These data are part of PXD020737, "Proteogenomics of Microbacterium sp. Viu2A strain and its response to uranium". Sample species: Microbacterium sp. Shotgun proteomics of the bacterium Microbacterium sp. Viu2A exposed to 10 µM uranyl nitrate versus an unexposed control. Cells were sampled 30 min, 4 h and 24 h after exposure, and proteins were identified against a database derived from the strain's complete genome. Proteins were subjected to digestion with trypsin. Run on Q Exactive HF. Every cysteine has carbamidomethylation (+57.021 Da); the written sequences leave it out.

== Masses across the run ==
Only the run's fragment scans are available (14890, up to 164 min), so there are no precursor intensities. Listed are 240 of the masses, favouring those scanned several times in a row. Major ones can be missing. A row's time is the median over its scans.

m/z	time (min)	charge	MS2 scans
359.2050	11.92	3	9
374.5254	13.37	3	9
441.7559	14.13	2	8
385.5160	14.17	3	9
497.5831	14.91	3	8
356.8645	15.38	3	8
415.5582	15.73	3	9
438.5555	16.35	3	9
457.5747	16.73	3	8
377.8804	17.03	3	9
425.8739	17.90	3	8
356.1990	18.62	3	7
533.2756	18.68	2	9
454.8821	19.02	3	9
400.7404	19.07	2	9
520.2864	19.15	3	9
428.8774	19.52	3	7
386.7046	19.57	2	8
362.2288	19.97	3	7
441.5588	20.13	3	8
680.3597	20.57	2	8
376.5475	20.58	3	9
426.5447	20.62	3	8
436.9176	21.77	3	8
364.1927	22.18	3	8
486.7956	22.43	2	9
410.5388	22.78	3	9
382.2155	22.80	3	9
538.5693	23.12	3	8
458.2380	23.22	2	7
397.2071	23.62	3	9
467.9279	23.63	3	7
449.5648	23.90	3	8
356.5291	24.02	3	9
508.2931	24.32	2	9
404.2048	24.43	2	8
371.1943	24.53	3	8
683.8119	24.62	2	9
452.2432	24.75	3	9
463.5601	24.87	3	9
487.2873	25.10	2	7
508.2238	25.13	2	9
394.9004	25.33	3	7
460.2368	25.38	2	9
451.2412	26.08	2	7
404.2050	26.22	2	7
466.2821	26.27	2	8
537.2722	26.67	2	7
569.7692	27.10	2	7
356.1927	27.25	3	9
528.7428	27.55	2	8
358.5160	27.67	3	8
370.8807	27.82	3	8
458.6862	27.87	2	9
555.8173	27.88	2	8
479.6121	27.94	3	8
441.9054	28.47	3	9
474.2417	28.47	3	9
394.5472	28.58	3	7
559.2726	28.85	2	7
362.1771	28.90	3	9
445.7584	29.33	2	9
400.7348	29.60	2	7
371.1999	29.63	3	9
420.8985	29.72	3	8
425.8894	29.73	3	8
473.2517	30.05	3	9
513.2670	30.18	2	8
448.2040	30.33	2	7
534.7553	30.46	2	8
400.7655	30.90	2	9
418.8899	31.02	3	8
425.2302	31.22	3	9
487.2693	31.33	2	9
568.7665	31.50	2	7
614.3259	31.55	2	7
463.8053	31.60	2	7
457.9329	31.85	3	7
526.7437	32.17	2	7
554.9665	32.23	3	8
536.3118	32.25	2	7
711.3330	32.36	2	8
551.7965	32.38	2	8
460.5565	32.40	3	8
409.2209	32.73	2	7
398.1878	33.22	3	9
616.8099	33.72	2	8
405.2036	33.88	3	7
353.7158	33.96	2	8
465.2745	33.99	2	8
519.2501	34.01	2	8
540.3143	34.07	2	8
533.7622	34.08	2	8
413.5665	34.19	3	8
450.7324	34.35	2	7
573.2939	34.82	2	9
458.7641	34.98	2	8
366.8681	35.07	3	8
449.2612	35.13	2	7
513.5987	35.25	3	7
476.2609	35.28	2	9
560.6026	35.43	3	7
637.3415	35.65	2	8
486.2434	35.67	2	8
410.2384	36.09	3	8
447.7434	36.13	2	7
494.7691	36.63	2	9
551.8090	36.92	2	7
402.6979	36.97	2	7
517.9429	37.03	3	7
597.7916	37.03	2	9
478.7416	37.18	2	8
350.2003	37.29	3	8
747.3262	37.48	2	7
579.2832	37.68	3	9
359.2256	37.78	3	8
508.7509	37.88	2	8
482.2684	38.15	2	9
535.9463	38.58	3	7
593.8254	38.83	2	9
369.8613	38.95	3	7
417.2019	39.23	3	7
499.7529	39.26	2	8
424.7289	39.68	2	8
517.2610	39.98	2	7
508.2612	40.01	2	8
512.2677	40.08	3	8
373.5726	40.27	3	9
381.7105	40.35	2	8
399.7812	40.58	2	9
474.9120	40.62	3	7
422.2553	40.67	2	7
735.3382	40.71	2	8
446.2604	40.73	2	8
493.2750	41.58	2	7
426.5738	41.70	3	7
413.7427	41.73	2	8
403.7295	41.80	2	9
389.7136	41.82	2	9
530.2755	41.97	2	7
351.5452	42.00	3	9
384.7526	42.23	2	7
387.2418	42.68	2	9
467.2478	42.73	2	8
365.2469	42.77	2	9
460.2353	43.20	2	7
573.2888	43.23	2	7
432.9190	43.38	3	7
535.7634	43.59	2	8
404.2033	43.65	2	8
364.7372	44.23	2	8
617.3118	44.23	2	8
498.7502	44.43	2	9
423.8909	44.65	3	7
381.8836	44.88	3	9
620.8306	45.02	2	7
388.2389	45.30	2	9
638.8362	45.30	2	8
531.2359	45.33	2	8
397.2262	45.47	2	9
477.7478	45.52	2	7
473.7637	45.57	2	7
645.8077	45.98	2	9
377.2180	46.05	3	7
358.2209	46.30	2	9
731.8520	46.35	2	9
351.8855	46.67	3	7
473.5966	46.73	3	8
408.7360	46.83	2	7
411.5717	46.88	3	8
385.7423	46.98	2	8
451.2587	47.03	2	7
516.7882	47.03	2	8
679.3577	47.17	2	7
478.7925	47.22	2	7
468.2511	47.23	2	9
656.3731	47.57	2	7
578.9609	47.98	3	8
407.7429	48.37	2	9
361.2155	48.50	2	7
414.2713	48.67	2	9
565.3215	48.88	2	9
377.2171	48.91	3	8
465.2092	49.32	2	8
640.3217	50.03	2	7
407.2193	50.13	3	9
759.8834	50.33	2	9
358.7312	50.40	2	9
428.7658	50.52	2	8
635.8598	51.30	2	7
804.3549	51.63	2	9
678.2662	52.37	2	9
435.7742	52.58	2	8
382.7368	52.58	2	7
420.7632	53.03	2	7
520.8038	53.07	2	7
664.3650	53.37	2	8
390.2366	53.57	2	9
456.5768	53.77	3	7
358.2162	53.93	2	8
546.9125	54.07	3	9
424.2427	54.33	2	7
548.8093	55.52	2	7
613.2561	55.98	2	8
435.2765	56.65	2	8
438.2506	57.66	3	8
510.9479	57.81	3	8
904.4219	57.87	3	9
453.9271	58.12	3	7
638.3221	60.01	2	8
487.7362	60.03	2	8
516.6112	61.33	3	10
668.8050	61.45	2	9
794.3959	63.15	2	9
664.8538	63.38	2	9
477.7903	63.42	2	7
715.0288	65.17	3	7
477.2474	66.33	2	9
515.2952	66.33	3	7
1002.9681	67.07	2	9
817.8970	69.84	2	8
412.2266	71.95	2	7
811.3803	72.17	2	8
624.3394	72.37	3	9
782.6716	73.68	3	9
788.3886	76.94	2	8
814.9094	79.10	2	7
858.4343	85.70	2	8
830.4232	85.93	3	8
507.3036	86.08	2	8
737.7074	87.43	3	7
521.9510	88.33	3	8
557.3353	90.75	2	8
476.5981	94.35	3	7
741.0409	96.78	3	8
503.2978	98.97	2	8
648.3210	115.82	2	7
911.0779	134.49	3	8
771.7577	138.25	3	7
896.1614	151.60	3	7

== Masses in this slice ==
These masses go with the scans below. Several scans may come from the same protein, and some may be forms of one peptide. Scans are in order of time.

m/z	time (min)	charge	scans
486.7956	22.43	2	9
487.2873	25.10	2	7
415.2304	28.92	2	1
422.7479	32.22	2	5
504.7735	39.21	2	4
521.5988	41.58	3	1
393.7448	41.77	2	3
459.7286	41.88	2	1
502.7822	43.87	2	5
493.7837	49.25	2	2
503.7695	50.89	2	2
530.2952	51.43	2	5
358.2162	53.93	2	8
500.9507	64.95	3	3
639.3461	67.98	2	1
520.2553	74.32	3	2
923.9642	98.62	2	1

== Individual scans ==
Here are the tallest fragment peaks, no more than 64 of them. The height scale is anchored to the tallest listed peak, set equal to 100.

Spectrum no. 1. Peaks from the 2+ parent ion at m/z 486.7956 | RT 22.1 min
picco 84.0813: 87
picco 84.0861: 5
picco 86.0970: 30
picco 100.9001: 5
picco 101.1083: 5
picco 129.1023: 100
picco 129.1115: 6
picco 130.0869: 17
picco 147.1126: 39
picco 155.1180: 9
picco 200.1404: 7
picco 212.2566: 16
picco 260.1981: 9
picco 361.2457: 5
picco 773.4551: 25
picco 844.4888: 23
Interpretation: KAANGGLTIK
Match probability: 99%
Other candidates: none found
Source protein: ABC transporter substrate-binding protein (F6W70_05415, A0AAD3ZZA7, Microbacterium maritypicum)
Annotation: {"147.11": "y1", "260.20": "y2", "361.25": "y3", "773.46": "y8", "844.49": "y9", "200.14": "b2", "129.10": "y1-H2O", "130.09": "y1-NH3", "101.11": "a1", "84.08": "Imm-K-NH3", "86.10": "Imm-L/I"}

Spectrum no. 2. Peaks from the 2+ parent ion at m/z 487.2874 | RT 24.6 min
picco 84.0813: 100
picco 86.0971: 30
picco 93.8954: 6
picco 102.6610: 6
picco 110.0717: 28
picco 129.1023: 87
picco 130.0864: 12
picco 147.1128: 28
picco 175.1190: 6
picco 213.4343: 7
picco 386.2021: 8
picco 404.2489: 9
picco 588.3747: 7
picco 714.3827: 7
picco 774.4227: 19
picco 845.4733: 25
Relative to scan 1, the neutral mass is about 0.98 Da heavier. Shared peaks include scan 1's y1. Shifted by that mass: scan 1's y8 to 774.42, y9 to 845.47.
Interpretation: KAAN(deam)GGLTIK
Match probability: 98%
Other candidates: none found
Source protein: ABC transporter substrate-binding protein (F6W70_05415, A0AAD3ZZA7, Microbacterium maritypicum)
Annotation: {"147.11": "y1", "588.37": "y6", "774.42": "y8", "845.47": "y9", "386.20": "b4", "714.38": "b8", "129.10": "y1-H2O", "130.09": "y1-NH3", "84.08": "Imm-K-NH3", "86.10": "Imm-L/I"}

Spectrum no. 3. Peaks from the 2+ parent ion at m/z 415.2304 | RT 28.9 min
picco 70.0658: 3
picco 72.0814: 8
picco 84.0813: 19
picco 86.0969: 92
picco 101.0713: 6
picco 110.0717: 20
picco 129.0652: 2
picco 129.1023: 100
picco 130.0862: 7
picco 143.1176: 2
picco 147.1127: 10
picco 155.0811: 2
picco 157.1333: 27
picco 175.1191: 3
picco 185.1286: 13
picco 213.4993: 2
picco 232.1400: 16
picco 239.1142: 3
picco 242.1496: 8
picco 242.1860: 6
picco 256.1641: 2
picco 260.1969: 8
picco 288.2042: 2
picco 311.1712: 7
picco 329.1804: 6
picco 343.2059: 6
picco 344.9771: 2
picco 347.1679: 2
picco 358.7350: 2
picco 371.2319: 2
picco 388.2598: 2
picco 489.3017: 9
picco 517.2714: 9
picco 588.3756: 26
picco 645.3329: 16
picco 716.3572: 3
Interpretation: LAGAGIDGR
Match probability: 99%
Other candidates: none found
Source protein: Acetylornithine transaminase (F6W70_15670, A0AAD3X1Z7, Microbacterium maritypicum)
Annotation: {"175.12": "y1", "232.14": "y2", "347.17": "y3", "517.27": "y5", "645.33": "y7", "185.13": "b2", "242.15": "b3", "157.13": "a2", "101.07": "int. AG-CO", "129.07": "int. AG", "86.10": "Imm-L/I"}

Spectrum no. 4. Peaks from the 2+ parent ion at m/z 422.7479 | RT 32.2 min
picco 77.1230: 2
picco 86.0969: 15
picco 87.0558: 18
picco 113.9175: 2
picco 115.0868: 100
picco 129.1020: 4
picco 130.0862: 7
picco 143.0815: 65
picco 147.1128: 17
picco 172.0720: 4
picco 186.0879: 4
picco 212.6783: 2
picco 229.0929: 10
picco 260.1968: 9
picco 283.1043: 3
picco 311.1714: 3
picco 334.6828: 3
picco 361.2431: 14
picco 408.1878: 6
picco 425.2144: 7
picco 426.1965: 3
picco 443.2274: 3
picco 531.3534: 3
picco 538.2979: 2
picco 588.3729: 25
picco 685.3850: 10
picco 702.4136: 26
Relative to scan 1, this peptide measures about 128.10 Da lighter. The peaks in common include scan 1's y1, y2 and y3.
Interpretation: AANGGLTIK
Match probability: 99%
Other candidates: none found
Source protein: ABC transporter substrate-binding protein (F6W70_05415, A0AAD3ZZA7, Microbacterium maritypicum)
Annotation: {"147.11": "y1", "260.20": "y2", "361.24": "y3", "531.35": "y5", "588.37": "y6", "702.41": "y7", "143.08": "b2", "129.10": "y1-H2O", "130.09": "y1-NH3", "685.39": "y7-NH3", "115.09": "a2", "172.07": "int. NG", "186.09": "int. AN", "229.09": "int. NGG", "86.10": "Imm-L/I", "87.06": "Imm-N"}

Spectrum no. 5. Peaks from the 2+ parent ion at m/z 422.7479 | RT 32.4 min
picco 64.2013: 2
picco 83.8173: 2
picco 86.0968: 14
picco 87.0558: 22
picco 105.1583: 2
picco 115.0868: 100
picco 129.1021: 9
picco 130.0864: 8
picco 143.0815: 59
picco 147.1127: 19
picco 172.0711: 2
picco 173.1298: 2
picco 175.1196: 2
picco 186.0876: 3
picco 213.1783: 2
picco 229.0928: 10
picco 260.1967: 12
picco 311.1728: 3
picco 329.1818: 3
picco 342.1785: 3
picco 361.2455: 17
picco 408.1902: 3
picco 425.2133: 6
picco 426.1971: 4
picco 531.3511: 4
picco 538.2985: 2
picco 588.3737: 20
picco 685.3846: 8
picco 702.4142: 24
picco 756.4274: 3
The same precursor as scan 4 and at about the same time. The peaks in common include that scan's b2, y1, y2, y3, y5, y6 and y7.
Interpretation: AANGGLTIK
Match probability: 99%
Other candidates: none found
Source protein: ABC transporter substrate-binding protein (F6W70_05415, A0AAD3ZZA7, Microbacterium maritypicum)
Annotation: {"147.11": "y1", "260.20": "y2", "361.25": "y3", "531.35": "y5", "588.37": "y6", "702.41": "y7", "143.08": "b2", "129.10": "y1-H2O", "130.09": "y1-NH3", "685.38": "y7-NH3", "756.43": "y8-NH3", "115.09": "a2", "172.07": "int. NG", "186.09": "int. AN", "229.09": "int. NGG", "329.18": "int. GGLT", "342.18": "int. NGGL", "86.10": "Imm-L/I", "87.06": "Imm-N"}

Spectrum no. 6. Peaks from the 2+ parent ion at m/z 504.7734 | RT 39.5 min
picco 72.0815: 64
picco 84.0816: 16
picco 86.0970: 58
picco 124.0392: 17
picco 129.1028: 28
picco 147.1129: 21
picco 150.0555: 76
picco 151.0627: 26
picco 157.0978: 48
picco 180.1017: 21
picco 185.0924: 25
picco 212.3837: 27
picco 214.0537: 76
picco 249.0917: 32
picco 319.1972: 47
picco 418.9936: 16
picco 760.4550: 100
Interpretation: TM(ox)GSLALTAK
Match probability: 90%
Other candidates: none found
Source protein: Acetylornithine transaminase (F6W70_15670, A0AAD3X1Z7, Microbacterium maritypicum)
Annotation: {"147.11": "y1", "319.20": "y3", "760.46": "y8", "249.09": "b2", "129.10": "y1-H2O", "185.09": "b2-CH4SO", "84.08": "Imm-K-NH3", "86.10": "Imm-L/I"}

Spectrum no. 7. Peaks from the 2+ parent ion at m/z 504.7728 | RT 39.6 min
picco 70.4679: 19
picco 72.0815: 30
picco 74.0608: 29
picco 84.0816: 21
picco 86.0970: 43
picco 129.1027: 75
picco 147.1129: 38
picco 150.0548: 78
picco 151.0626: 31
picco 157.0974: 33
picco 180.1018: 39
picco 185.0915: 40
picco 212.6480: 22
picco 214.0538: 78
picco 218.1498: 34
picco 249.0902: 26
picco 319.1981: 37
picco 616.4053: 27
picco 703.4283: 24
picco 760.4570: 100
Same precursor as scan 6 and at about the same time. Recurring here: scan 6's b2, y1, y3 and y8.
Interpretation: TM(ox)GSLALTAK
Match probability: 99%
Other candidates: none found
Source protein: Acetylornithine transaminase (F6W70_15670, A0AAD3X1Z7, Microbacterium maritypicum)
Annotation: {"147.11": "y1", "218.15": "y2", "319.20": "y3", "616.41": "y6", "703.43": "y7", "760.46": "y8", "249.09": "b2", "129.10": "y1-H2O", "185.09": "b2-CH4SO", "74.06": "a1", "84.08": "Imm-K-NH3", "86.10": "Imm-L/I"}

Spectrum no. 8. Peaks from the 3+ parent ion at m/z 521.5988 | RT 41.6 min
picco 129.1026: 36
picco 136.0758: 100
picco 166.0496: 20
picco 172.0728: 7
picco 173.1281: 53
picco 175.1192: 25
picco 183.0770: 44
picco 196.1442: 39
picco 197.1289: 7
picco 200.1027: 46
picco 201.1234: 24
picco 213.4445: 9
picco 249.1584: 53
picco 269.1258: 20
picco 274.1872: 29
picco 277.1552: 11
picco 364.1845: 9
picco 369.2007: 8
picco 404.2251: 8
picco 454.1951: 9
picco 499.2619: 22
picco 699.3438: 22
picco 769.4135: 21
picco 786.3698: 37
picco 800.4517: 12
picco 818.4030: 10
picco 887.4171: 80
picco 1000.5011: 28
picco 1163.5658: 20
Interpretation: AQSIYITSAEGHTGK
Match probability: 99%
Other candidates: none found
Source protein: Phosphate acetyltransferase (F6W70_03485, A0AAD3X389, Microbacterium maritypicum)
Annotation: {"499.26": "y5", "699.34": "y7", "786.37": "y8", "887.42": "y9", "1000.50": "y10", "1163.57": "y11", "200.10": "b2", "129.10": "y1-H2O", "183.08": "b2-NH3", "269.13": "b3-H2O", "173.13": "int. SI-CO", "201.12": "int. SI", "249.16": "int. IY-CO", "277.16": "int. IY", "364.18": "int. SIY", "136.08": "Imm-Y"}

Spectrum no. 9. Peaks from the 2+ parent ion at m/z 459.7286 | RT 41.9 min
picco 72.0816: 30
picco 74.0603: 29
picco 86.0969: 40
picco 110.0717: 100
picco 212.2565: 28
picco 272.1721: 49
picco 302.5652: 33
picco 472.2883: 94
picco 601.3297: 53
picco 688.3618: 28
Interpretation: (ac)-TSSESLPR
Match probability: 99%
Other candidates: none found
Source protein: Uncharacterized protein (NMQ05_16310, A0ACD4B5J6, Microbacterium maritypicum)
Annotation: {"272.17": "y2", "472.29": "y4", "601.33": "y5", "688.36": "y6", "74.06": "Imm-T", "86.10": "Imm-L/I"}

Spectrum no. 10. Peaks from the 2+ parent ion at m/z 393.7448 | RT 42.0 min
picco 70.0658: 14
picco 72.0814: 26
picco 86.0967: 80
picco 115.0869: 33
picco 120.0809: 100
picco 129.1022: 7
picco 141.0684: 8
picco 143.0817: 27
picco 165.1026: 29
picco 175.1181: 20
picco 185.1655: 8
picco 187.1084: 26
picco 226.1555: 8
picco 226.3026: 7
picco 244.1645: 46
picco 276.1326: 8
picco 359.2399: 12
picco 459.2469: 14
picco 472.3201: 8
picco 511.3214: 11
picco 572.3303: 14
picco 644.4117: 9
Interpretation: AAATLLAR
Match probability: 98%
Other candidates: none found
Source protein: Phosphate acetyltransferase (F6W70_03485, A0AAD3X389, Microbacterium maritypicum)
Annotation: {"175.12": "y1", "359.24": "y3", "472.32": "y4", "644.41": "y6", "143.08": "b2", "115.09": "a2", "86.10": "Imm-L/I"}

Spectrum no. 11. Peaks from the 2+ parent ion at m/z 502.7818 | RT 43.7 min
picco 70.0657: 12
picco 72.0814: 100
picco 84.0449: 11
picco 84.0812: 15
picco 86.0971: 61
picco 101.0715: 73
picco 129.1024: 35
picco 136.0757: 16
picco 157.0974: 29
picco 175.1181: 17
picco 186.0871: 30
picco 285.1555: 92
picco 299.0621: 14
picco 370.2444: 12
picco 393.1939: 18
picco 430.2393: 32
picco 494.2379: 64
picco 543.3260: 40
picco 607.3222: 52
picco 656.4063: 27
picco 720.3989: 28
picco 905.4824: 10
Interpretation: VGQLITAM(ox)R
Match probability: 95%
Other candidates: none found
Source protein: adenosine deaminase (add1, A0A4Y4B7Y2, Microbacterium maritypicum)
Annotation: {"175.12": "y1", "393.19": "y3", "494.24": "y4", "607.32": "y5", "720.40": "y6", "905.48": "y8", "157.10": "b2", "285.16": "b3", "430.24": "y4-CH4SO", "543.33": "y5-CH4SO", "656.41": "y6-CH4SO", "129.10": "a2", "186.09": "int. GQ", "72.08": "Imm-V", "84.04": "Imm-Q-NH3", "86.10": "Imm-L/I", "101.07": "Imm-Q"}

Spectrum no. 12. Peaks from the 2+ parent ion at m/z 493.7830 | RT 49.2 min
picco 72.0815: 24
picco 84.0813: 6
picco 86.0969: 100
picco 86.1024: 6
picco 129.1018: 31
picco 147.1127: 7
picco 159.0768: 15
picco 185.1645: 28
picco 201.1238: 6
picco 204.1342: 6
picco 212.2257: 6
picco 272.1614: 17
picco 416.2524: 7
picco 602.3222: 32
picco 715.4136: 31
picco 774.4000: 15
Interpretation: TGILGVNGAGK
Match probability: 98%
Other candidates: none found
Source protein: ABC-F family ATP-binding cassette domain-containing protein (F6W70_14875, A0AAD3X217, Microbacterium maritypicum)
Annotation: {"147.11": "y1", "204.13": "y2", "602.32": "y7", "715.41": "y8", "159.08": "b2", "272.16": "b3", "129.10": "y1-H2O", "72.08": "Imm-V", "84.08": "Imm-K-NH3", "86.10": "Imm-L/I"}

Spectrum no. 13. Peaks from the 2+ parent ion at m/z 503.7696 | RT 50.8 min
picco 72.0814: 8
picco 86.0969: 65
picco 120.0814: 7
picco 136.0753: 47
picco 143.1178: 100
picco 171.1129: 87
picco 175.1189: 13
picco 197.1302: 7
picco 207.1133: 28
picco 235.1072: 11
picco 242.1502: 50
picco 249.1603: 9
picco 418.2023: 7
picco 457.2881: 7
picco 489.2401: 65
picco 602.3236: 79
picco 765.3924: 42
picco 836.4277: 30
Interpretation: GLAYIANER
Match probability: 99%
Other candidates: none found
Source protein: D-inositol 3-phosphate glycosyltransferase (F6W70_00955, A0AAD3X2S0, Microbacterium maritypicum)
Annotation: {"175.12": "y1", "418.20": "y3", "489.24": "y4", "602.32": "y5", "765.39": "y6", "836.43": "y7", "171.11": "b2", "242.15": "b3", "143.12": "a2", "207.11": "int. AY-CO", "235.11": "int. AY", "86.10": "Imm-L/I", "136.08": "Imm-Y"}

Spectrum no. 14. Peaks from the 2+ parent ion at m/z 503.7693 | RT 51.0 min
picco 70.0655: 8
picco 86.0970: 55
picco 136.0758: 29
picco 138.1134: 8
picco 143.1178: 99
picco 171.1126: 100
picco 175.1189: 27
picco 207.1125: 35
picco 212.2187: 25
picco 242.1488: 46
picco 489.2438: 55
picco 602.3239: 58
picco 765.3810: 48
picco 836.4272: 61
Same precursor as scan 13 and at about the same time. The peaks in common include that scan's b2, b3, y1, y4, y5, y6 and y7.
Interpretation: GLAYIANER
Match probability: 99%
Other candidates: none found
Source protein: D-inositol 3-phosphate glycosyltransferase (F6W70_00955, A0AAD3X2S0, Microbacterium maritypicum)
Annotation: {"175.12": "y1", "489.24": "y4", "602.32": "y5", "765.38": "y6", "836.43": "y7", "171.11": "b2", "242.15": "b3", "143.12": "a2", "86.10": "Imm-L/I", "136.08": "Imm-Y"}

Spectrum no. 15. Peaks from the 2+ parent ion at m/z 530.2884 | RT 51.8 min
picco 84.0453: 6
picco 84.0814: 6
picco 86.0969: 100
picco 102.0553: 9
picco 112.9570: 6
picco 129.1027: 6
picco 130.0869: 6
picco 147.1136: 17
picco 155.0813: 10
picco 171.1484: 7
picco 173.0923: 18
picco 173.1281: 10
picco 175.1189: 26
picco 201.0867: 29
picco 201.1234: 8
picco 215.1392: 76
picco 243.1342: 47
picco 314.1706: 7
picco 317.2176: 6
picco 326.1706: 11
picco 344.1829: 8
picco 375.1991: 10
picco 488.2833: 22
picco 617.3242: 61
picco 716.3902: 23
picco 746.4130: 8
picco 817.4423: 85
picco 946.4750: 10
Interpretation: LETVEIAER
Match probability: 99%
Other candidates: none found
Source protein: UDP-N-acetylmuramoyl-tripeptide--D-alanyl-D-alanine ligase (murF, A0AAJ5VDN2, Microbacterium maritypicum)
Annotation: {"175.12": "y1", "375.20": "y3", "488.28": "y4", "617.32": "y5", "716.39": "y6", "817.44": "y7", "243.13": "b2", "344.18": "b3", "326.17": "b3-H2O", "215.14": "a2", "173.09": "int. AE-CO", "173.13": "int. TV-CO", "201.09": "int. AE", "201.12": "int. TV", "314.17": "int. EIA", "84.05": "Imm-E-H2O", "86.10": "Imm-L/I", "102.06": "Imm-E"}

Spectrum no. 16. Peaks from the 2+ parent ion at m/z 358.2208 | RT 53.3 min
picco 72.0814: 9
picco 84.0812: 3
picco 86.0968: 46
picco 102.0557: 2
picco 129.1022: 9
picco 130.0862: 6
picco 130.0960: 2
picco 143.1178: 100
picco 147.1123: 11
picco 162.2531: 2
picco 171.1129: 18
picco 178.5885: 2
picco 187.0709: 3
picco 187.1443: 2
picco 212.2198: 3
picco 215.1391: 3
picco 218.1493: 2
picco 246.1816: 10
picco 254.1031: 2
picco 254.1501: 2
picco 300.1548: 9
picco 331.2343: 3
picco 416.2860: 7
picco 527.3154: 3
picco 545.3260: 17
Interpretation: GLEGLVK
Match probability: 90%
Other candidates: none found
Source protein: Dihydrolipoyl dehydrogenase (pdhD, A0A4Y4B627, Microbacterium maritypicum)
Annotation: {"147.11": "y1", "246.18": "y2", "416.29": "y4", "545.33": "y5", "171.11": "b2", "300.15": "b3", "129.10": "y1-H2O", "130.09": "y1-NH3", "527.32": "y5-H2O", "143.12": "a2", "187.07": "int. EG", "72.08": "Imm-V", "84.08": "Imm-K-NH3", "86.10": "Imm-L/I", "102.06": "Imm-E"}

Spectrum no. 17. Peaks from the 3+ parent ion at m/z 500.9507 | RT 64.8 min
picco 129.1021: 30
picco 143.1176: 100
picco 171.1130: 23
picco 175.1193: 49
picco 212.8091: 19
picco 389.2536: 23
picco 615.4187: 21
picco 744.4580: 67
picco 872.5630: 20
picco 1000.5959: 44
Interpretation: VADNTGAKELLTIR
Match probability: 99%
Other candidates: none found
Source protein: 50S ribosomal protein L14 (rplN, A0ACD4B3V3, Microbacterium maritypicum)
Annotation: {"175.12": "y1", "389.25": "y3", "615.42": "y5", "744.46": "y6", "872.56": "y7", "1000.60": "y9", "171.11": "b2", "143.12": "a2"}

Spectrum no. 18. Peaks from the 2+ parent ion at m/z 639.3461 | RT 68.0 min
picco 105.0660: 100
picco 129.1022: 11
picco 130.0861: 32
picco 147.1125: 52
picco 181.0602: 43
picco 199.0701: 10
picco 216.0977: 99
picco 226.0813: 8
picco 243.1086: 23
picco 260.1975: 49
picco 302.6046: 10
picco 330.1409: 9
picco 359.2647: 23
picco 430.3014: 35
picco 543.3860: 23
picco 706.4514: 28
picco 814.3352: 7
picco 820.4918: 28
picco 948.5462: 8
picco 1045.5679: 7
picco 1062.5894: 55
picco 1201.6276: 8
Interpretation: SQNQNYLAVIK
Match probability: 99%
Other candidates: none found
Source protein: Cell division protein FtsZ (ftsZ, A0ACD4BA80, Microbacterium maritypicum)
Annotation: {"147.11": "y1", "260.20": "y2", "359.26": "y3", "430.30": "y4", "543.39": "y5", "706.45": "y6", "820.49": "y7", "948.55": "y8", "1062.59": "y9", "216.10": "b2", "330.14": "b3", "129.10": "y1-H2O", "130.09": "y1-NH3", "1045.57": "y9-NH3", "199.07": "b2-NH3", "243.11": "int. QN"}

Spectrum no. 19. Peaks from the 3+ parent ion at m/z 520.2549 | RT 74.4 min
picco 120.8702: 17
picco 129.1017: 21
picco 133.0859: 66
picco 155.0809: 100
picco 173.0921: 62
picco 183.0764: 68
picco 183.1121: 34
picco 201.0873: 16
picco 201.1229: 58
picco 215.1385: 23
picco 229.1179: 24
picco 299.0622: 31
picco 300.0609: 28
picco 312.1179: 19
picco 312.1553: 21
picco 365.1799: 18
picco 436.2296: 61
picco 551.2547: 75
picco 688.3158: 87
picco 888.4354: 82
Interpretation: EAEVELSLHDFNR
Match probability: 90%
Other candidates: none found
Source protein: Dihydroxy-acid dehydratase (ilvD, A0AAD3X7C0, Microbacterium maritypicum)
Annotation: {"436.23": "y3", "551.25": "y4", "688.32": "y5", "888.44": "y7", "201.09": "b2", "183.08": "b2-H2O", "312.12": "b3-H2O", "173.09": "a2", "183.11": "int. LS-H2O", "201.12": "int. LS", "229.12": "int. EV"}

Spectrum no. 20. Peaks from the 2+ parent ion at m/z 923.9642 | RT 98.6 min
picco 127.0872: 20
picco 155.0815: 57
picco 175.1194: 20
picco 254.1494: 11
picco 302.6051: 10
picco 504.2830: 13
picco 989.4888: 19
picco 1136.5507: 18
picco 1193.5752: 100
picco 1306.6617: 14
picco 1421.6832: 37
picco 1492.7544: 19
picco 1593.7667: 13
Interpretation: GPVTADLGFEEAGVTLDR
Match probability: 99%
Other candidates: none found
Source protein: Dihydrolipoyl dehydrogenase (pdhD, A0A4Y4B627, Microbacterium maritypicum)
Annotation: {"175.12": "y1", "504.28": "y4", "989.49": "y9", "1136.55": "y10", "1193.58": "y11", "1306.66": "y12", "1421.68": "y13", "1492.75": "y14", "1593.77": "y15", "155.08": "b2", "254.15": "b3", "127.09": "a2"}

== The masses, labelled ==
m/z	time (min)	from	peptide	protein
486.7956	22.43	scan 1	KAANGGLTIK	ABC transporter substrate-binding protein (A0AAD3ZZA7)
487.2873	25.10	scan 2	KAAN(deam)GGLTIK	ABC transporter substrate-binding protein (A0AAD3ZZA7)
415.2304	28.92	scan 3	LAGAGIDGR	Acetylornithine transaminase (A0AAD3X1Z7)
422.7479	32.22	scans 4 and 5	AANGGLTIK	ABC transporter substrate-binding protein (A0AAD3ZZA7)
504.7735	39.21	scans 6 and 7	TM(ox)GSLALTAK	Acetylornithine transaminase (A0AAD3X1Z7)
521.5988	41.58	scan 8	AQSIYITSAEGHTGK	Phosphate acetyltransferase (A0AAD3X389)
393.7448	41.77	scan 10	AAATLLAR	Phosphate acetyltransferase (A0AAD3X389)
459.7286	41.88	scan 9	(ac)-TSSESLPR	Uncharacterized protein (A0ACD4B5J6)
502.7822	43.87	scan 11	VGQLITAM(ox)R	add1
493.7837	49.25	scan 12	TGILGVNGAGK	ABC-F family ATP-binding cassette domain-containing protein (A0AAD3X217)
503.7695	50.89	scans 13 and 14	GLAYIANER	D-inositol 3-phosphate glycosyltransferase (A0AAD3X2S0)
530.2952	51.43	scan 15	LETVEIAER	murF
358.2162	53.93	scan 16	GLEGLVK	pdhD
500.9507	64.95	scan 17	VADNTGAKELLTIR	rplN
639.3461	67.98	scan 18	SQNQNYLAVIK	ftsZ
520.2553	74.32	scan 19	EAEVELSLHDFNR	ilvD
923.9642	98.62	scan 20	GPVTADLGFEEAGVTLDR	pdhD

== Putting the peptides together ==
- Scans 1, 2, 4 and 5: 2 peptides of ABC transporter substrate-binding protein (F6W70_05415, A0AAD3ZZA7, Microbacterium maritypicum). These scans cover residues 246-255 of its 550 residues.
- Scans 3, 6 and 7: 2 peptides of Acetylornithine transaminase (F6W70_15670, A0AAD3X1Z7, Microbacterium maritypicum). These scans cover residues 91-99 and 139-148 of its 401 residues.
- Scans 8 and 10: 2 peptides of Phosphate acetyltransferase (F6W70_03485, A0AAD3X389, Microbacterium maritypicum). These scans cover residues 2-16 and 409-416 of its 710 residues.
- Scans 16 and 20: 2 peptides of Dihydrolipoyl dehydrogenase (pdhD, A0A4Y4B627, Microbacterium maritypicum). These scans cover residues 98-104 and 264-281 of its 457 residues.